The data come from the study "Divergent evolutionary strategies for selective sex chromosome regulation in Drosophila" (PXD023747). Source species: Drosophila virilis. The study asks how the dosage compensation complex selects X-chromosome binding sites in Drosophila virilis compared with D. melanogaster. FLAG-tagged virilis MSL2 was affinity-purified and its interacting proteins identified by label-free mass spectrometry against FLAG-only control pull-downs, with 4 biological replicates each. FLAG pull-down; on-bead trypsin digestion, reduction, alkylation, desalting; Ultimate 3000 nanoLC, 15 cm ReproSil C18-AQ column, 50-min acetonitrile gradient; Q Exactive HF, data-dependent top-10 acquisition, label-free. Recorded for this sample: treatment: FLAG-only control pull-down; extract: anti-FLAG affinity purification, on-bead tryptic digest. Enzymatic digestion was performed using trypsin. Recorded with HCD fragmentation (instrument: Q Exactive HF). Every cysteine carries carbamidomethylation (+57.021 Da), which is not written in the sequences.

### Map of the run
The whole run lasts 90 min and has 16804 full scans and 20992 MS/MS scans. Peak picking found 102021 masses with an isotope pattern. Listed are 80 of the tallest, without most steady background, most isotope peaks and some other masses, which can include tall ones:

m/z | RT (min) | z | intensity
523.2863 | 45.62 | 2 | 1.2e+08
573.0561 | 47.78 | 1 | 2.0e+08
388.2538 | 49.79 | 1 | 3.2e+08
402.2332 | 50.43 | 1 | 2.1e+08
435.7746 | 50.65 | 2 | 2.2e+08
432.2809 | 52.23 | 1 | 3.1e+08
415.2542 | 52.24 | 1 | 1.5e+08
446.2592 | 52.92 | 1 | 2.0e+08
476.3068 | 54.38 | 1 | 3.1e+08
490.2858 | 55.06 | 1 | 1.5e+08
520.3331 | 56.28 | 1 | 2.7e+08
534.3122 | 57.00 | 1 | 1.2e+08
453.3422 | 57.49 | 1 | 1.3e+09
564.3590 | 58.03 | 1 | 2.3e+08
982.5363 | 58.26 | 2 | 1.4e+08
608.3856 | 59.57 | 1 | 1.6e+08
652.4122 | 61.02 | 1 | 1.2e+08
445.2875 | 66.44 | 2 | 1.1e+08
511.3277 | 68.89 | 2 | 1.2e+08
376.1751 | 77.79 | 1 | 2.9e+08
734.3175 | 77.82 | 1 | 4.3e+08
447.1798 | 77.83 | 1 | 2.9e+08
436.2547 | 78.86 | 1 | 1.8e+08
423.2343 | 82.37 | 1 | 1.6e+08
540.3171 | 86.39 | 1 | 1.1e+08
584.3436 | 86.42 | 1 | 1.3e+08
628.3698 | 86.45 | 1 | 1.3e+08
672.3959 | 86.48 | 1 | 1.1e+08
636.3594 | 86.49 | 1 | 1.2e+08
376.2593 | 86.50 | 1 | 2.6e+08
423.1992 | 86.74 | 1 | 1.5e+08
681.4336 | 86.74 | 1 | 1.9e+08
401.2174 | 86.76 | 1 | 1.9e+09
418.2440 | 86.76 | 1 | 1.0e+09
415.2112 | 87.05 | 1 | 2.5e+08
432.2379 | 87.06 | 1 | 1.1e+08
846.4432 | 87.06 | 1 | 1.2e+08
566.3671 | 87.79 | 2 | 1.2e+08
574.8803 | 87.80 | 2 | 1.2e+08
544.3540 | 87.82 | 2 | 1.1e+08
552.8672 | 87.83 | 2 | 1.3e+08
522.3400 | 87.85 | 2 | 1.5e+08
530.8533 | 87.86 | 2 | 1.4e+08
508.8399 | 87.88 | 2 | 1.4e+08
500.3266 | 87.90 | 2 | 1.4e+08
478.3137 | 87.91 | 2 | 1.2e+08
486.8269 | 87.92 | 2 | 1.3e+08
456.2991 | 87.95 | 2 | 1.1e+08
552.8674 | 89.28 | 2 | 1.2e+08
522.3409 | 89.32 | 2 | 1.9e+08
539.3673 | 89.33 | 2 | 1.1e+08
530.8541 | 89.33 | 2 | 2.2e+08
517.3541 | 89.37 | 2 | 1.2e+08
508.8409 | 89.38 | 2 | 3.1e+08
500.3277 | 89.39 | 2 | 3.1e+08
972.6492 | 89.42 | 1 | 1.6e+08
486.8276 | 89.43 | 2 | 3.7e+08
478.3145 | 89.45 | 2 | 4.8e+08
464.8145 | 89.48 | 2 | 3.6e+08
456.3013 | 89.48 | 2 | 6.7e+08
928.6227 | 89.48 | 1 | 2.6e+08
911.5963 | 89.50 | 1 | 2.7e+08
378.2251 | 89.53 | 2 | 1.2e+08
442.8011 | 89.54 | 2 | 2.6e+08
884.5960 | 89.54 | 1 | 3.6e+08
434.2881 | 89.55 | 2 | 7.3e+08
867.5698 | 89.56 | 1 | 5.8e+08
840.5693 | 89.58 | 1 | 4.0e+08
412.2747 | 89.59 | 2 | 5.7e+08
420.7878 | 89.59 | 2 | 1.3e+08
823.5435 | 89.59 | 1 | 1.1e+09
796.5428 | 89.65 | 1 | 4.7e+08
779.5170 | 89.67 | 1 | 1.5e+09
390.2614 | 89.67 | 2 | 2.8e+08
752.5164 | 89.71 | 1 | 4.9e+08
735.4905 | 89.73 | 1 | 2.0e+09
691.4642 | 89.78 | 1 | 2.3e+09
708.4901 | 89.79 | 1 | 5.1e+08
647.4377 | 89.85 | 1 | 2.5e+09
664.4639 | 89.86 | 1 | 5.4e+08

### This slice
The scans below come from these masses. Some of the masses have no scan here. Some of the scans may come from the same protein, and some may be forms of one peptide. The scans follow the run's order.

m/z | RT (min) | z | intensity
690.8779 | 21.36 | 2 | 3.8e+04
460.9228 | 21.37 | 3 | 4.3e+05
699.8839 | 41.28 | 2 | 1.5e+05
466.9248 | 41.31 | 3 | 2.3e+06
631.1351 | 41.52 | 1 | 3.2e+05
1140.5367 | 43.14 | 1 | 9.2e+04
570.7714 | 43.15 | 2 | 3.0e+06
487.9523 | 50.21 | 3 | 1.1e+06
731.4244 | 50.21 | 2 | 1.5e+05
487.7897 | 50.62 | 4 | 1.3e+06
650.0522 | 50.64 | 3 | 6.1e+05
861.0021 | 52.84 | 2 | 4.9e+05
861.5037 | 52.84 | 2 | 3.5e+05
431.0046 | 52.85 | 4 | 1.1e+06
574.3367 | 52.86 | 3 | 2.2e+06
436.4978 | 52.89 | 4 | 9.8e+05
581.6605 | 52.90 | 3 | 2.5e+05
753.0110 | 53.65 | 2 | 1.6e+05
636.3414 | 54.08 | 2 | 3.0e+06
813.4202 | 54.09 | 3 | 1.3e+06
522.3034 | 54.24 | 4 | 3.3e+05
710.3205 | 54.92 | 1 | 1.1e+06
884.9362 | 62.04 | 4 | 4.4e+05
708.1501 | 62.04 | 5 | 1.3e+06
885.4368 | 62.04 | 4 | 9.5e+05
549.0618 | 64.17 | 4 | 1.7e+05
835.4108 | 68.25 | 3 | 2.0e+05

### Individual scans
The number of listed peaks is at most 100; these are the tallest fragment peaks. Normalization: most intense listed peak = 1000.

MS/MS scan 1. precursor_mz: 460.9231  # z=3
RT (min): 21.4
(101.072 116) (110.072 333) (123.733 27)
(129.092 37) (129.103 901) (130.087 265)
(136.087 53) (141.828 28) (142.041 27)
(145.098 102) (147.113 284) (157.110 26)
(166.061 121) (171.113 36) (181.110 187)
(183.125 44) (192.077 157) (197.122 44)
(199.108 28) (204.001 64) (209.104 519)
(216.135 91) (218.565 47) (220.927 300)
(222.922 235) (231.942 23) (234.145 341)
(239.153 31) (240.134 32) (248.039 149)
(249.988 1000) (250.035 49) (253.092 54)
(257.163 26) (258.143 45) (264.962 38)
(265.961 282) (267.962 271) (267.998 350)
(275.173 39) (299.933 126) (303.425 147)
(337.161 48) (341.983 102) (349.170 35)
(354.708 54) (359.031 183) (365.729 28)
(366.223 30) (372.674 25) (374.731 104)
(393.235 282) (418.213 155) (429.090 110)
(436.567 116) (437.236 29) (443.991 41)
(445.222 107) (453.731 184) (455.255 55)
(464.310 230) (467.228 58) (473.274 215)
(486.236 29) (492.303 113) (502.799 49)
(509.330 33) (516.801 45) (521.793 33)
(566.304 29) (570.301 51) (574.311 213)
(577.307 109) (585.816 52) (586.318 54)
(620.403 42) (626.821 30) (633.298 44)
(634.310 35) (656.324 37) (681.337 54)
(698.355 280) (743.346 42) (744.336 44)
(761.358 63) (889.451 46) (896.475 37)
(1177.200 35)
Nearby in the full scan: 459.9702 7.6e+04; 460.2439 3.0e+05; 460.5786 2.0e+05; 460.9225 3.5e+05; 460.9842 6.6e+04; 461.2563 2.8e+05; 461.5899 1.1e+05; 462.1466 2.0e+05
ID: RVHVKQFHDSK (99%)
Fragment assignments: y(1) 147.113 | y(2) 234.145 | y(3) 349.170 | y(4) 486.236 | y(5) 633.298 | y(6) 761.358 | y(7) 889.451 | b(3) 393.235 | b(3)++ 197.122 | b(4) 492.303 | b(5) 620.403 | b(6)++ 374.731 | b(8)++ 516.801 | b(9)++ 574.311 | y(1)-H2O 129.103 | y(1)-NH3 130.087 | y(2)-H2O 216.135 | y(6)-H2O 743.346 | y(6)-NH3 744.336 | y(6)-NH3++ 372.674 | b(2)-NH3 239.153 | b(6)-H2O++ 365.729 | b(6)-NH3++ 366.223 | a(4) 464.310 | imm Q 101.072 | imm H 110.072

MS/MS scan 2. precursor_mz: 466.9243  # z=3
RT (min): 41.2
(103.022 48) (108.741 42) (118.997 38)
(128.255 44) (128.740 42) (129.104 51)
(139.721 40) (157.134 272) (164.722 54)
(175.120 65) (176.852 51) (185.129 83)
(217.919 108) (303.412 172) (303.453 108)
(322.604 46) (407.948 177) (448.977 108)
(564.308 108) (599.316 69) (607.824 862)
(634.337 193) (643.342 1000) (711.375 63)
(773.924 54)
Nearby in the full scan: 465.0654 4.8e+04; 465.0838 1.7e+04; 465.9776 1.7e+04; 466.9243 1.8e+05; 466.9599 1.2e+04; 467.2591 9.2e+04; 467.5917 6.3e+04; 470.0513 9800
ID: IASGTQIHRPYR (85%)
Fragment assignments: y(1) 175.120 | y(9)++ 564.308 | y(10)++ 607.824 | y(11)++ 643.342 | b(2) 185.129 | y(5)-NH3 711.375 | y(10)-NH3++ 599.316 | y(11)-H2O++ 634.337 | a(2) 157.134

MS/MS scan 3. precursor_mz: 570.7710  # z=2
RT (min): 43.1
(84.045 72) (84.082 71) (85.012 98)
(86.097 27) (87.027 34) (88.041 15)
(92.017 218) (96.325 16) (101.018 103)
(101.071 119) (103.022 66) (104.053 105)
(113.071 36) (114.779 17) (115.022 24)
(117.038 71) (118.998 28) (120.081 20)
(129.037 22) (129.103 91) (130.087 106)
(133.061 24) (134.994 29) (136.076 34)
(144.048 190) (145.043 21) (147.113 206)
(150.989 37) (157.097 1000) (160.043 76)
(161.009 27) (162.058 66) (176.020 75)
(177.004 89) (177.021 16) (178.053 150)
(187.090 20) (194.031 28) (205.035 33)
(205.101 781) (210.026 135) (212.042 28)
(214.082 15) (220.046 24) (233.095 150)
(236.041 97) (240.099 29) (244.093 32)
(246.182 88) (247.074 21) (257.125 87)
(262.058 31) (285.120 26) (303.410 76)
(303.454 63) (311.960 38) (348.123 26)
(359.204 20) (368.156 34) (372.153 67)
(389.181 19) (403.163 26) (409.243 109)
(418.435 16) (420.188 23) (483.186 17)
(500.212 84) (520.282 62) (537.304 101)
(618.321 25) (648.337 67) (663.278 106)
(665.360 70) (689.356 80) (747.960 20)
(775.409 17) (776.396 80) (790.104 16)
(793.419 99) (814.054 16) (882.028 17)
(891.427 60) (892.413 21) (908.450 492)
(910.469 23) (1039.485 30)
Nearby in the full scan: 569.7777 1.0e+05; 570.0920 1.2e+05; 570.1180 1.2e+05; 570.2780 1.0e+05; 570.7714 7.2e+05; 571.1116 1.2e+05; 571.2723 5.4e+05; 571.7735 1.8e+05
ID: TMDQQQYVK (99%)
Fragment assignments: y(1) 147.113 | y(2) 246.182 | y(3) 409.243 | y(4) 537.304 | y(5) 665.360 | y(6) 793.419 | y(7) 908.450 | y(8) 1039.485 | b(2) 233.095 | b(3) 348.123 | y(1)-H2O 129.103 | y(1)-NH3 130.087 | y(4)-NH3 520.282 | y(5)-NH3 648.337 | y(6)-NH3 776.396 | y(7)-NH3 891.427 | a(2) 205.101 | DQQ internal 372.153 | QQY internal 420.188 | DQQQ internal 500.212 | imm Q-NH3 84.045 | imm K-NH3 84.082 | imm D 88.041 | imm Q 101.071 | imm M 104.053 | imm Y 136.076

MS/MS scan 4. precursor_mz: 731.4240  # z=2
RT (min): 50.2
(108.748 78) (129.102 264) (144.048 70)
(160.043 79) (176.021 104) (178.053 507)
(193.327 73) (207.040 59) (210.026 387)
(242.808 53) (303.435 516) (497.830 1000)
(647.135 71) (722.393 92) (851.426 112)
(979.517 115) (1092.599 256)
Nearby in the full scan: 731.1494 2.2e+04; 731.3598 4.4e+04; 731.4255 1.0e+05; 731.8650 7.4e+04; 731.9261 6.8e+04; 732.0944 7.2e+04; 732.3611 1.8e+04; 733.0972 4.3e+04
ID: AKGLLKEYEVVGR (90%)
Fragment assignments: y(6) 722.393 | y(7) 851.426 | y(8) 979.517 | y(9) 1092.599

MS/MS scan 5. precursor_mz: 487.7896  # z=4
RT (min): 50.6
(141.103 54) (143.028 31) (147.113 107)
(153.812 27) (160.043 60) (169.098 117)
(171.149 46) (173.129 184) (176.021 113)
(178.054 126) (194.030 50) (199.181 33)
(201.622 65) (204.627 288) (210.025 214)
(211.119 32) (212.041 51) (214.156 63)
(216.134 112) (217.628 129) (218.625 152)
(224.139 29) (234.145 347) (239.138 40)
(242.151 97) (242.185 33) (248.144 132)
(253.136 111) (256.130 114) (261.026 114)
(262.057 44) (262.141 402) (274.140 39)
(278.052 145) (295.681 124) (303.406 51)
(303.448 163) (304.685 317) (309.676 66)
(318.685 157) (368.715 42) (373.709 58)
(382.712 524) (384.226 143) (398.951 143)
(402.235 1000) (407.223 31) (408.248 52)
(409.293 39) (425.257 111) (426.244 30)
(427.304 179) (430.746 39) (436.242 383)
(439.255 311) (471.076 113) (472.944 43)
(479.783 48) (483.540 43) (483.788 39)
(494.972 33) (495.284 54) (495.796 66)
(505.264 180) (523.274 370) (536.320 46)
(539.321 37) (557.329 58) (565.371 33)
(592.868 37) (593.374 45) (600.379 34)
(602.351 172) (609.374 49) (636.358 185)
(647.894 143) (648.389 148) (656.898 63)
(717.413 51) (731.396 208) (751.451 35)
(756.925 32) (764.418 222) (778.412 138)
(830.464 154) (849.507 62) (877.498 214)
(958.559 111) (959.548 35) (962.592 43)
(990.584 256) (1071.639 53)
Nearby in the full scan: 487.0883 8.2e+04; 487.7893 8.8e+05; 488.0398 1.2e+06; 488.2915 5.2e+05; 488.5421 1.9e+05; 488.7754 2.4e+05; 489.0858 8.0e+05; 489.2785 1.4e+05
ID: ARAHSIQIIKVESIPASK (99%)
Fragment assignments: y(1) 147.113 | y(2) 234.145 | y(4) 402.235 | y(4)++ 201.622 | y(6) 602.351 | y(7) 731.396 | y(8) 830.464 | y(9) 958.559 | y(9)++ 479.783 | y(10) 1071.639 | y(10)++ 536.320 | y(11)++ 592.868 | y(12)++ 656.898 | b(4) 436.242 | b(4)++ 218.625 | b(5) 523.274 | b(5)++ 262.141 | b(6) 636.358 | b(6)++ 318.685 | b(7) 764.418 | b(7)++ 382.712 | b(8) 877.498 | b(8)++ 439.255 | b(9) 990.584 | b(9)++ 495.796 | b(11)++ 609.374 | b(13)++ 717.413 | y(2)-H2O 216.134 | y(4)-H2O 384.226 | y(8)-NH3++ 407.223 | y(12)-H2O++ 647.894 | y(12)-NH3++ 648.389 | b(2)-NH3 211.119 | b(5)-H2O 505.264 | b(5)-H2O++ 253.136 | b(6)-H2O++ 309.676 | b(7)-H2O++ 373.709 | b(8)-NH3++ 430.746 | b(11)-H2O++ 600.379 | a(4) 408.248 | a(8) 849.507 | a(9) 962.592 | PA-CO internal 141.103 | PA internal 169.098 | IQ-CO internal 214.156 | IQ internal 242.151 | IK internal 242.185 | PAS internal 256.130 | y(11)++ M+1 593.374

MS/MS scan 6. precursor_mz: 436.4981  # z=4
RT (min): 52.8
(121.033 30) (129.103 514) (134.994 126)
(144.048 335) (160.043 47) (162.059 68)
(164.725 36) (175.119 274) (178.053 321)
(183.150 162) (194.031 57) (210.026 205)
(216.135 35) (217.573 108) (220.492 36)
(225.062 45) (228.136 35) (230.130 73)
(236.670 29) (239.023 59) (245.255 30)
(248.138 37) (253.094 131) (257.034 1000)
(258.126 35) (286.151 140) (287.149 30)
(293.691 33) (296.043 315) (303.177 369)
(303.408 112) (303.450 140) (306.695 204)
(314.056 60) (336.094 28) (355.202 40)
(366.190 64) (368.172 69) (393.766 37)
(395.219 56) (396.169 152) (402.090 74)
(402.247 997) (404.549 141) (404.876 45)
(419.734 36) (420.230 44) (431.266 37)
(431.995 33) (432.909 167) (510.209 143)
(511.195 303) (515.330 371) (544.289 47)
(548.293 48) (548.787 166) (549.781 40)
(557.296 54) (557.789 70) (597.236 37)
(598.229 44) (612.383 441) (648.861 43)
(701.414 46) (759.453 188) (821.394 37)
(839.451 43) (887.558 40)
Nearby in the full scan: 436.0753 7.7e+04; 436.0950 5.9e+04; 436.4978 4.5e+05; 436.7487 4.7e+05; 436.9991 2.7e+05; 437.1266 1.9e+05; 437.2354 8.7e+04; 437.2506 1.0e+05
ID: QFHDSKIKFPLVQR (99%)
Fragment assignments: y(1) 175.119 | y(2) 303.177 | y(3) 402.247 | y(4) 515.330 | y(5) 612.383 | y(5)++ 306.695 | y(6) 759.453 | b(7)+++ 286.151 | b(2)-H2O 258.126 | b(3)-NH3 396.169 | b(4)-H2O 510.209 | b(4)-NH3 511.195 | b(5)-NH3 598.229 | b(9)-H2O++ 557.296 | b(9)-NH3++ 557.789 | a(2) 248.138 | prec-H2O++++ 431.995 | SK internal 216.135 | VQ internal 228.136 | HD internal 253.094

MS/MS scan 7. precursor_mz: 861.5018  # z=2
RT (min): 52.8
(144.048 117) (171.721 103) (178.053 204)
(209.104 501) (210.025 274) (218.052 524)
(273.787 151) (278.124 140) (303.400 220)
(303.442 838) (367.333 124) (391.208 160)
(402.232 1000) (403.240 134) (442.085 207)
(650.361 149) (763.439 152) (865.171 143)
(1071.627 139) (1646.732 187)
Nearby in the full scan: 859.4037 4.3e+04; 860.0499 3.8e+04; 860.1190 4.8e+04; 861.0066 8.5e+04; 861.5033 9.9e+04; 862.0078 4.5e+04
ID: AHSIQIIKVESIPASK selected as M+1 (90%)
Fragment assignments: y(4) 402.232 | y(10) 1071.627 | b(2) 209.104 | b(6) 650.361 | b(7) 763.439 | b(3)-H2O 278.124 | b(4)-H2O 391.208

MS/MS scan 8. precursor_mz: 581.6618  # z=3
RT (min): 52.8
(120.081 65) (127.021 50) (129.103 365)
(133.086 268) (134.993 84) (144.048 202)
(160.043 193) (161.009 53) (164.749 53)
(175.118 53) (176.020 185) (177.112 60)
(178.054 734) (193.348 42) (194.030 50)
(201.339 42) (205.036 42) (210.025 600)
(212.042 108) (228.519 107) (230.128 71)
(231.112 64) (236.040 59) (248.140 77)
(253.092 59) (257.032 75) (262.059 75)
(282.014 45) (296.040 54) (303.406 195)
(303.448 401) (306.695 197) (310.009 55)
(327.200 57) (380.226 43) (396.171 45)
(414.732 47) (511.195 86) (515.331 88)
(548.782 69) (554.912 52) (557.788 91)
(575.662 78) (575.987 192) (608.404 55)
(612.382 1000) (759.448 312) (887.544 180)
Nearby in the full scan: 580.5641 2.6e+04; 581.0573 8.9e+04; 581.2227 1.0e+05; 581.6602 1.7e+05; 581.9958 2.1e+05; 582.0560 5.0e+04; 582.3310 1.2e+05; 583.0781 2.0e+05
Same neutral mass as scan 6, in a different charge state and at about the same time. Shared peaks include that scan's y(1), y(4), y(5), y(5)++ and y(6).
ID: QFHDSKIKFPLVQR (90%)
Fragment assignments: y(1) 175.118 | y(4) 515.331 | y(5) 612.382 | y(5)++ 306.695 | y(6) 759.448 | y(6)++ 380.226 | y(7) 887.544 | b(3)-NH3 396.171 | b(4)-NH3 511.195 | b(9)-NH3++ 557.788 | a(2) 248.140 | prec-H2O+++ 575.662 | prec-NH3+++ 575.987 | imm F 120.081

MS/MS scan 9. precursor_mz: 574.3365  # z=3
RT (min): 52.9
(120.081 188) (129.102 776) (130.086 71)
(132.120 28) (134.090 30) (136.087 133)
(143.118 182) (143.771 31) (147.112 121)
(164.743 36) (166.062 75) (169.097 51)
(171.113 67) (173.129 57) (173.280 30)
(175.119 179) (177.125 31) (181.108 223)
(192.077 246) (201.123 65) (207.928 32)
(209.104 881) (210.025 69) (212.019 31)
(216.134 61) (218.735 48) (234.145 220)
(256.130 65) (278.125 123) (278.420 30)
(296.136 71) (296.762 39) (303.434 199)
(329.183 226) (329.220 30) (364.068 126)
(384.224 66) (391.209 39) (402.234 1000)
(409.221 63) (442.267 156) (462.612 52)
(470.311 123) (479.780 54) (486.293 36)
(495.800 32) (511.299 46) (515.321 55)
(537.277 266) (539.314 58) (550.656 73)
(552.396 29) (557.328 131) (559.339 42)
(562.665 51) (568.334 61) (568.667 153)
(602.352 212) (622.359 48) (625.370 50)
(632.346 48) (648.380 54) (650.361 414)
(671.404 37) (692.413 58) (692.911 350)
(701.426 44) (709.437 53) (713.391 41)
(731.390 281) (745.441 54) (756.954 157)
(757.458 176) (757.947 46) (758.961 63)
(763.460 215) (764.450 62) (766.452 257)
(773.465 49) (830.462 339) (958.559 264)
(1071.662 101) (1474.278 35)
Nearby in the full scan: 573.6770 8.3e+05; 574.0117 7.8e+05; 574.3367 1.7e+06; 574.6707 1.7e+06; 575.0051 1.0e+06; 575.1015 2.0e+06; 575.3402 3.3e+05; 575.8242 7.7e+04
Relative to scan 5, this peptide measures about 227.14 Da lighter. The peaks in common include scan 5's y(1), y(2), y(4), y(6), y(7), y(8), y(9) and y(9)++. Moved by the same mass: scan 5's b(4) to 209.104 (b(2) here), b(5) to 296.136 (b(3) here), b(6) to 409.221 (b(4) here), b(7) to 537.277 (b(5) here), b(8) to 650.361 (b(6) here).
ID: AHSIQIIKVESIPASK (99%)
Fragment assignments: y(1) 147.112 | y(2) 234.145 | y(4) 402.234 | y(5) 515.321 | y(6) 602.352 | y(7) 731.390 | y(8) 830.462 | y(9) 958.559 | y(9)++ 479.780 | y(14)++ 756.954 | y(15)+++ 550.656 | b(2) 209.104 | b(3) 296.136 | b(4) 409.221 | b(5) 537.277 | b(6) 650.361 | b(7) 763.460 | b(9)++ 495.800 | y(1)-H2O 129.102 | y(1)-NH3 130.086 | y(2)-H2O 216.134 | y(4)-H2O 384.224 | y(7)-H2O 713.391 | y(12)-NH3++ 648.380 | b(3)-H2O 278.125 | b(4)-H2O 391.209 | b(6)-H2O 632.346 | b(7)-H2O 745.441 | a(2) 181.108 | prec-H2O+++ 568.334 | prec-NH3+++ 568.667 | PA internal 169.097 | SI-CO internal 173.129 | SI internal 201.123 | PAS internal 256.130 | SIQ internal 329.183 | SIQI internal 442.267 | y(14)++ M+1 757.458

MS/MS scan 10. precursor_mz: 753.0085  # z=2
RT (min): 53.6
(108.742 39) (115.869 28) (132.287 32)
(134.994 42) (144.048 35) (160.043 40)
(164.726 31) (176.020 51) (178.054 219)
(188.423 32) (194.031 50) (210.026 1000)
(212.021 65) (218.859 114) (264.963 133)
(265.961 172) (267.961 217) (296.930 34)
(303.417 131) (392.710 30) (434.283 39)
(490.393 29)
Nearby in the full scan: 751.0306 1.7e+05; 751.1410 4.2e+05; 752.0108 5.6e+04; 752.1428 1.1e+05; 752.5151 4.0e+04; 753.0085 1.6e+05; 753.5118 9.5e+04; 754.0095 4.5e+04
ID: not identified

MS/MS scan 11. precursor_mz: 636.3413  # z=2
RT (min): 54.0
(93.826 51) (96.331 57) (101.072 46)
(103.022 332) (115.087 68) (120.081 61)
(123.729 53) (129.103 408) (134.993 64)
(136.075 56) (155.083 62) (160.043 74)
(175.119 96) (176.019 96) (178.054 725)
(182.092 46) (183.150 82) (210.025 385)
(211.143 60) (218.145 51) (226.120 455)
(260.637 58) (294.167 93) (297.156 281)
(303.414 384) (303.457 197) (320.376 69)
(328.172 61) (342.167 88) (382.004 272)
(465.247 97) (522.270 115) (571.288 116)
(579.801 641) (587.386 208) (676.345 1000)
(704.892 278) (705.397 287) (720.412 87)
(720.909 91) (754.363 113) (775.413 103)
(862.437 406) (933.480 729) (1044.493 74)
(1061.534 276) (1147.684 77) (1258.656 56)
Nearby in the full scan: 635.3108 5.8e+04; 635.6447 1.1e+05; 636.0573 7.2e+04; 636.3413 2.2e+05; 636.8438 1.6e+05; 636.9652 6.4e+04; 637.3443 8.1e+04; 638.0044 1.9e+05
ID: IPQASVPEFQR (99%)
Fragment assignments: y(1) 175.119 | y(5) 676.345 | y(6) 775.413 | y(7) 862.437 | y(8) 933.480 | y(9) 1061.534 | y(10)++ 579.801 | b(2) 211.143 | y(9)-NH3 1044.493 | y(9)-H2O++ 522.270 | y(10)-NH3++ 571.288 | a(2) 183.150 | PQA internal 297.156 | imm Q 101.072 | imm F 120.081

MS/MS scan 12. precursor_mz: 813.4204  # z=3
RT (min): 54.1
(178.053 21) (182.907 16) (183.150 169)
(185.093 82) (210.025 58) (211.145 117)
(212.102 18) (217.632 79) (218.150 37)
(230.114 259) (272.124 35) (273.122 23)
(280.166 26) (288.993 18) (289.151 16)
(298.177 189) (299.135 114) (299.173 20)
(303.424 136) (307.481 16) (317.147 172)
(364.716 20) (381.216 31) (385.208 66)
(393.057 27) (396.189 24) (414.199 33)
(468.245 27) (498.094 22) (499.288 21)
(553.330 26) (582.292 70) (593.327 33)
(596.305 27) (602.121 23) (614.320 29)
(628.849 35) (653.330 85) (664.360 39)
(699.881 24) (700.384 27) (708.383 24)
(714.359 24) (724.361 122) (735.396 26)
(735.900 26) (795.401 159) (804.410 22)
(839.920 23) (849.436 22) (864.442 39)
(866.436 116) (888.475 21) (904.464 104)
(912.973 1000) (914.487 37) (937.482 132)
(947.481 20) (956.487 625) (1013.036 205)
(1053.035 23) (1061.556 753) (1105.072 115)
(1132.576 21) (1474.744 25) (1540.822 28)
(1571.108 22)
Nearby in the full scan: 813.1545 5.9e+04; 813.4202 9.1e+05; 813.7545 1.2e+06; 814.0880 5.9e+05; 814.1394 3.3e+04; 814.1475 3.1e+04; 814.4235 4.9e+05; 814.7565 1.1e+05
ID: SAASPLSPPRPGPGSAAAAAAANSYAK (99%)
Fragment assignments: y(2) 218.150 | y(3) 381.216 | y(4) 468.245 | y(5) 582.292 | y(6) 653.330 | y(7) 724.361 | y(8) 795.401 | y(9) 866.436 | y(10) 937.482 | y(17) 1474.744 | y(19)++ 864.442 | y(20)++ 912.973 | y(21)++ 956.487 | y(22)++ 1013.036 | y(24)++ 1105.072 | b(3) 230.114 | b(4) 317.147 | b(5) 414.199 | b(7) 614.320 | b(11) 1061.556 | y(20)-NH3++ 904.464 | y(23)-NH3++ 1053.035 | b(3)-H2O 212.102 | b(4)-H2O 299.135 | b(5)-H2O 396.189 | b(7)-H2O 596.305 | b(10)-NH3 947.481 | b(20)-NH3++ 849.436 | a(4) 289.151 | PL-CO internal 183.150 | SP internal 185.093 | PL internal 211.145 | ANS internal 273.122 | SPL-H2O internal 280.166 | SPL internal 298.177 | SPLS internal 385.208

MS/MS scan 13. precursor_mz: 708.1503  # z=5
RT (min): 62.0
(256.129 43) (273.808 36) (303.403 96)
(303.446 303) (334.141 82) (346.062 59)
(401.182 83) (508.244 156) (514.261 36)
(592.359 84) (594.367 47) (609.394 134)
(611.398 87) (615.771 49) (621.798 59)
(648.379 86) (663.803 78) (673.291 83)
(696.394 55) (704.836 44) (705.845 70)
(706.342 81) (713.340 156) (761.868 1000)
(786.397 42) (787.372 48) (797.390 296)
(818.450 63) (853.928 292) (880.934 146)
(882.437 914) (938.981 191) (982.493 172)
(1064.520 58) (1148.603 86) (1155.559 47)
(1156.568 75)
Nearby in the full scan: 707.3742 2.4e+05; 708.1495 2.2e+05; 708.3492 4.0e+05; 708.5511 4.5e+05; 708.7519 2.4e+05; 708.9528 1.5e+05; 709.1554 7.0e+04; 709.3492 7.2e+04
ID: FADAPQHFIQSPAYSIGIAPVASYRENHYMR (90%)
Fragment assignments: y(10)++ 663.803 | y(11)++ 713.340 | y(12)++ 761.868 | y(12)+++ 508.244 | y(13)++ 797.390 | y(14)++ 853.928 | y(15)++ 882.437 | y(16)++ 938.981 | y(17)++ 982.493 | b(3) 334.141 | b(9)++ 514.261 | b(10) 1155.559 | b(11)++ 621.798 | b(13)++ 705.845 | b(14)++ 787.372 | y(11)-NH3++ 704.836 | SPA internal 256.129 | b(13)++ M+1 706.342

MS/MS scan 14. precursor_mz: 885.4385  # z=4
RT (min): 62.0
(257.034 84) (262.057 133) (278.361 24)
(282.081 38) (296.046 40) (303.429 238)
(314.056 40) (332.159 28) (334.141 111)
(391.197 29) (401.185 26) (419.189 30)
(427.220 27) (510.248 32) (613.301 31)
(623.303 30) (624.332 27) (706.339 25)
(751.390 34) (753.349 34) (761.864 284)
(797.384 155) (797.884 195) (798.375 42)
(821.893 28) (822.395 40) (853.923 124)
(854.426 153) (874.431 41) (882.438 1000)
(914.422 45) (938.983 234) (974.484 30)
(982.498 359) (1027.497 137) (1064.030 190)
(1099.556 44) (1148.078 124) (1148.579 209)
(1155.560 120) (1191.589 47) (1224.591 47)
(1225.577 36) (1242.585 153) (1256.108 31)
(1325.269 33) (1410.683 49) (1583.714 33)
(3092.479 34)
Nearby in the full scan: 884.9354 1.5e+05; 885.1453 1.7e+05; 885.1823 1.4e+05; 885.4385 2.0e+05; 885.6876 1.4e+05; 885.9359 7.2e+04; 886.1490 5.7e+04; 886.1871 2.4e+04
ID: FADAPQHFIQSPAYSIGIAPVASYRENHYMR selected as M+2 (90%)
Fragment assignments: y(9)+++ 419.189 | y(12)++ 761.864 | y(13)++ 797.384 | y(14)++ 853.923 | y(15)++ 882.438 | y(16)++ 938.983 | y(17)++ 982.498 | y(18)++ 1064.030 | y(19)++ 1099.556 | y(20)++ 1148.078 | y(21)++ 1191.589 | b(3) 334.141 | b(8) 914.422 | b(9) 1027.497 | b(10) 1155.560 | b(11) 1242.585 | b(13) 1410.683 | y(12)-NH3++ 753.349 | b(11)-H2O 1224.591 | b(11)-NH3 1225.577 | b(15)-H2O++ 821.893 | PAY internal 332.159 | PQHF internal 510.248 | PQHFIQ internal 751.390 | y(13)++ M+1 797.884 | b(15)-H2O++ M+1 822.395 | y(14)++ M+1 854.426 | y(20)++ M+1 1148.579

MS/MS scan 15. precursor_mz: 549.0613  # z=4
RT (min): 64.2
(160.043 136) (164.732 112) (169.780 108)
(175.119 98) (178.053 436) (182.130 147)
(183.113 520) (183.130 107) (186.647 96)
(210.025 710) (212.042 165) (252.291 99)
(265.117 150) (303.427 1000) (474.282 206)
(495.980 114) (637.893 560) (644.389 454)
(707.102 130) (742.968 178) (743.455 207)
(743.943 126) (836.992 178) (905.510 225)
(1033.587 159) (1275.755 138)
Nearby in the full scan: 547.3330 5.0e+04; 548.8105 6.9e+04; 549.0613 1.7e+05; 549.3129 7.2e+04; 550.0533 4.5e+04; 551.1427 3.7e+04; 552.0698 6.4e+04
ID: QVYETSPIKIKNFGIWLR selected as M+1 (90%)
Fragment assignments: y(1) 175.119 | y(3) 474.282 | y(5) 644.389 | y(7) 905.510 | y(8) 1033.587 | y(10)++ 637.893 | y(12)++ 742.968 | y(14)++ 836.992

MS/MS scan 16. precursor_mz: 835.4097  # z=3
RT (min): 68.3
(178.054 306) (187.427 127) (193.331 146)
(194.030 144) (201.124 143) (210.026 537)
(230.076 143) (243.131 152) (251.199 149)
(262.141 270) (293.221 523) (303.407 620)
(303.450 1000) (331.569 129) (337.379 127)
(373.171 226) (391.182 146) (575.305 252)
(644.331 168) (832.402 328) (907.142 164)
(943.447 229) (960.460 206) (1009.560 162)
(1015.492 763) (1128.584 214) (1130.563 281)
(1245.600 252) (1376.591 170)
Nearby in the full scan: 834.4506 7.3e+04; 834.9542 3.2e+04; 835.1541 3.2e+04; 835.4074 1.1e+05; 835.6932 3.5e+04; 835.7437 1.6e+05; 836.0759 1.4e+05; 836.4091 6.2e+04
ID: IKSEADLEEIMDGLQEQALEDK (90%)
Fragment assignments: y(2) 262.141 | y(3) 391.182 | y(5) 575.305 | y(7) 832.402 | y(8) 960.460 | y(10) 1130.563 | y(11) 1245.600 | b(6) 644.331 | b(9) 1015.492 | b(10) 1128.584 | y(3)-H2O 373.171 | y(8)-NH3 943.447

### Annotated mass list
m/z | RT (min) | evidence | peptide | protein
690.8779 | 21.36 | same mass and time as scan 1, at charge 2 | RVHVKQFHDSK | 60S ribosomal protein L18a (B4LQ31)
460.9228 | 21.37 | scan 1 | RVHVKQFHDSK | 60S ribosomal protein L18a (B4LQ31)
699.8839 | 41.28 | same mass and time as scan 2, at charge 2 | IASGTQIHRPYR | SANT domain-containing protein (A0A0Q9W733)
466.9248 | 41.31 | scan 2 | IASGTQIHRPYR | SANT domain-containing protein (A0A0Q9W733)
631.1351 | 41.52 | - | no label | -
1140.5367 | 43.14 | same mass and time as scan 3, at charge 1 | TMDQQQYVK | SANT domain-containing protein (A0A0Q9W733)
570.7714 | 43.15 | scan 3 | TMDQQQYVK | SANT domain-containing protein (A0A0Q9W733)
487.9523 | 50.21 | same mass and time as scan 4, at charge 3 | AKGLLKEYEVVGR | 60S ribosomal protein L18a (B4LQ31)
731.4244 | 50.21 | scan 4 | AKGLLKEYEVVGR | 60S ribosomal protein L18a (B4LQ31)
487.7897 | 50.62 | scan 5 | ARAHSIQIIKVESIPASK | 60S ribosomal protein L18a (B4LQ31)
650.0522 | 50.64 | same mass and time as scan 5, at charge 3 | ARAHSIQIIKVESIPASK | 60S ribosomal protein L18a (B4LQ31)
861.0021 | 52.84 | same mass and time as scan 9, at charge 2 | AHSIQIIKVESIPASK | 60S ribosomal protein L18a (B4LQ31)
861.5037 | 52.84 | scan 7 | AHSIQIIKVESIPASK selected as M+1 | 60S ribosomal protein L18a (B4LQ31)
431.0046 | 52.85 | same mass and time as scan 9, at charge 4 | AHSIQIIKVESIPASK | 60S ribosomal protein L18a (B4LQ31)
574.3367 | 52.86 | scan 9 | AHSIQIIKVESIPASK | 60S ribosomal protein L18a (B4LQ31)
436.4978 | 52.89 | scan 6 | QFHDSKIKFPLVQR | 60S ribosomal protein L18a (B4LQ31)
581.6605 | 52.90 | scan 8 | QFHDSKIKFPLVQR | 60S ribosomal protein L18a (B4LQ31)
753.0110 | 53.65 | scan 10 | no label | -
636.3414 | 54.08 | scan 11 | IPQASVPEFQR | SANT domain-containing protein (A0A0Q9W733)
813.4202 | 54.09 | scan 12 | SAASPLSPPRPGPGSAAAAAAANSYAK | SANT domain-containing protein (A0A0Q9W733)
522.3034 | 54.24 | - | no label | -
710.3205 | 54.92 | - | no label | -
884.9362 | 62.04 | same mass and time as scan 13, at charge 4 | FADAPQHFIQSPAYSIGIAPVASYRENHYMR | SANT domain-containing protein (A0A0Q9W733)
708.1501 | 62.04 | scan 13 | FADAPQHFIQSPAYSIGIAPVASYRENHYMR | SANT domain-containing protein (A0A0Q9W733)
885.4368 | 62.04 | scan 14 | FADAPQHFIQSPAYSIGIAPVASYRENHYMR selected as M+2 | SANT domain-containing protein (A0A0Q9W733)
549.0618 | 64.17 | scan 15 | QVYETSPIKIKNFGIWLR selected as M+1 | 60S ribosomal protein L18a (B4LQ31)
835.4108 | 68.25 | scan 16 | IKSEADLEEIMDGLQEQALEDK | SANT domain-containing protein (A0A0Q9W733)

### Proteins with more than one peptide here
- Scans 1, 4, 5, 6, 7, 8, 9 and 15: 6 peptides of 60S ribosomal protein L18a (Dvir\GJ20900, B4LQ31). These scans cover residues 3-15, 66-83, 119-136 and 139-157 of its 177 residues.
- Scans 2, 3, 11, 12, 13, 14 and 16: 6 peptides of SANT domain-containing protein (Dvir\GJ16605, A0A0Q9W733). These scans cover residues 7-27, 76-144 and 711-732 of its 2899 residues.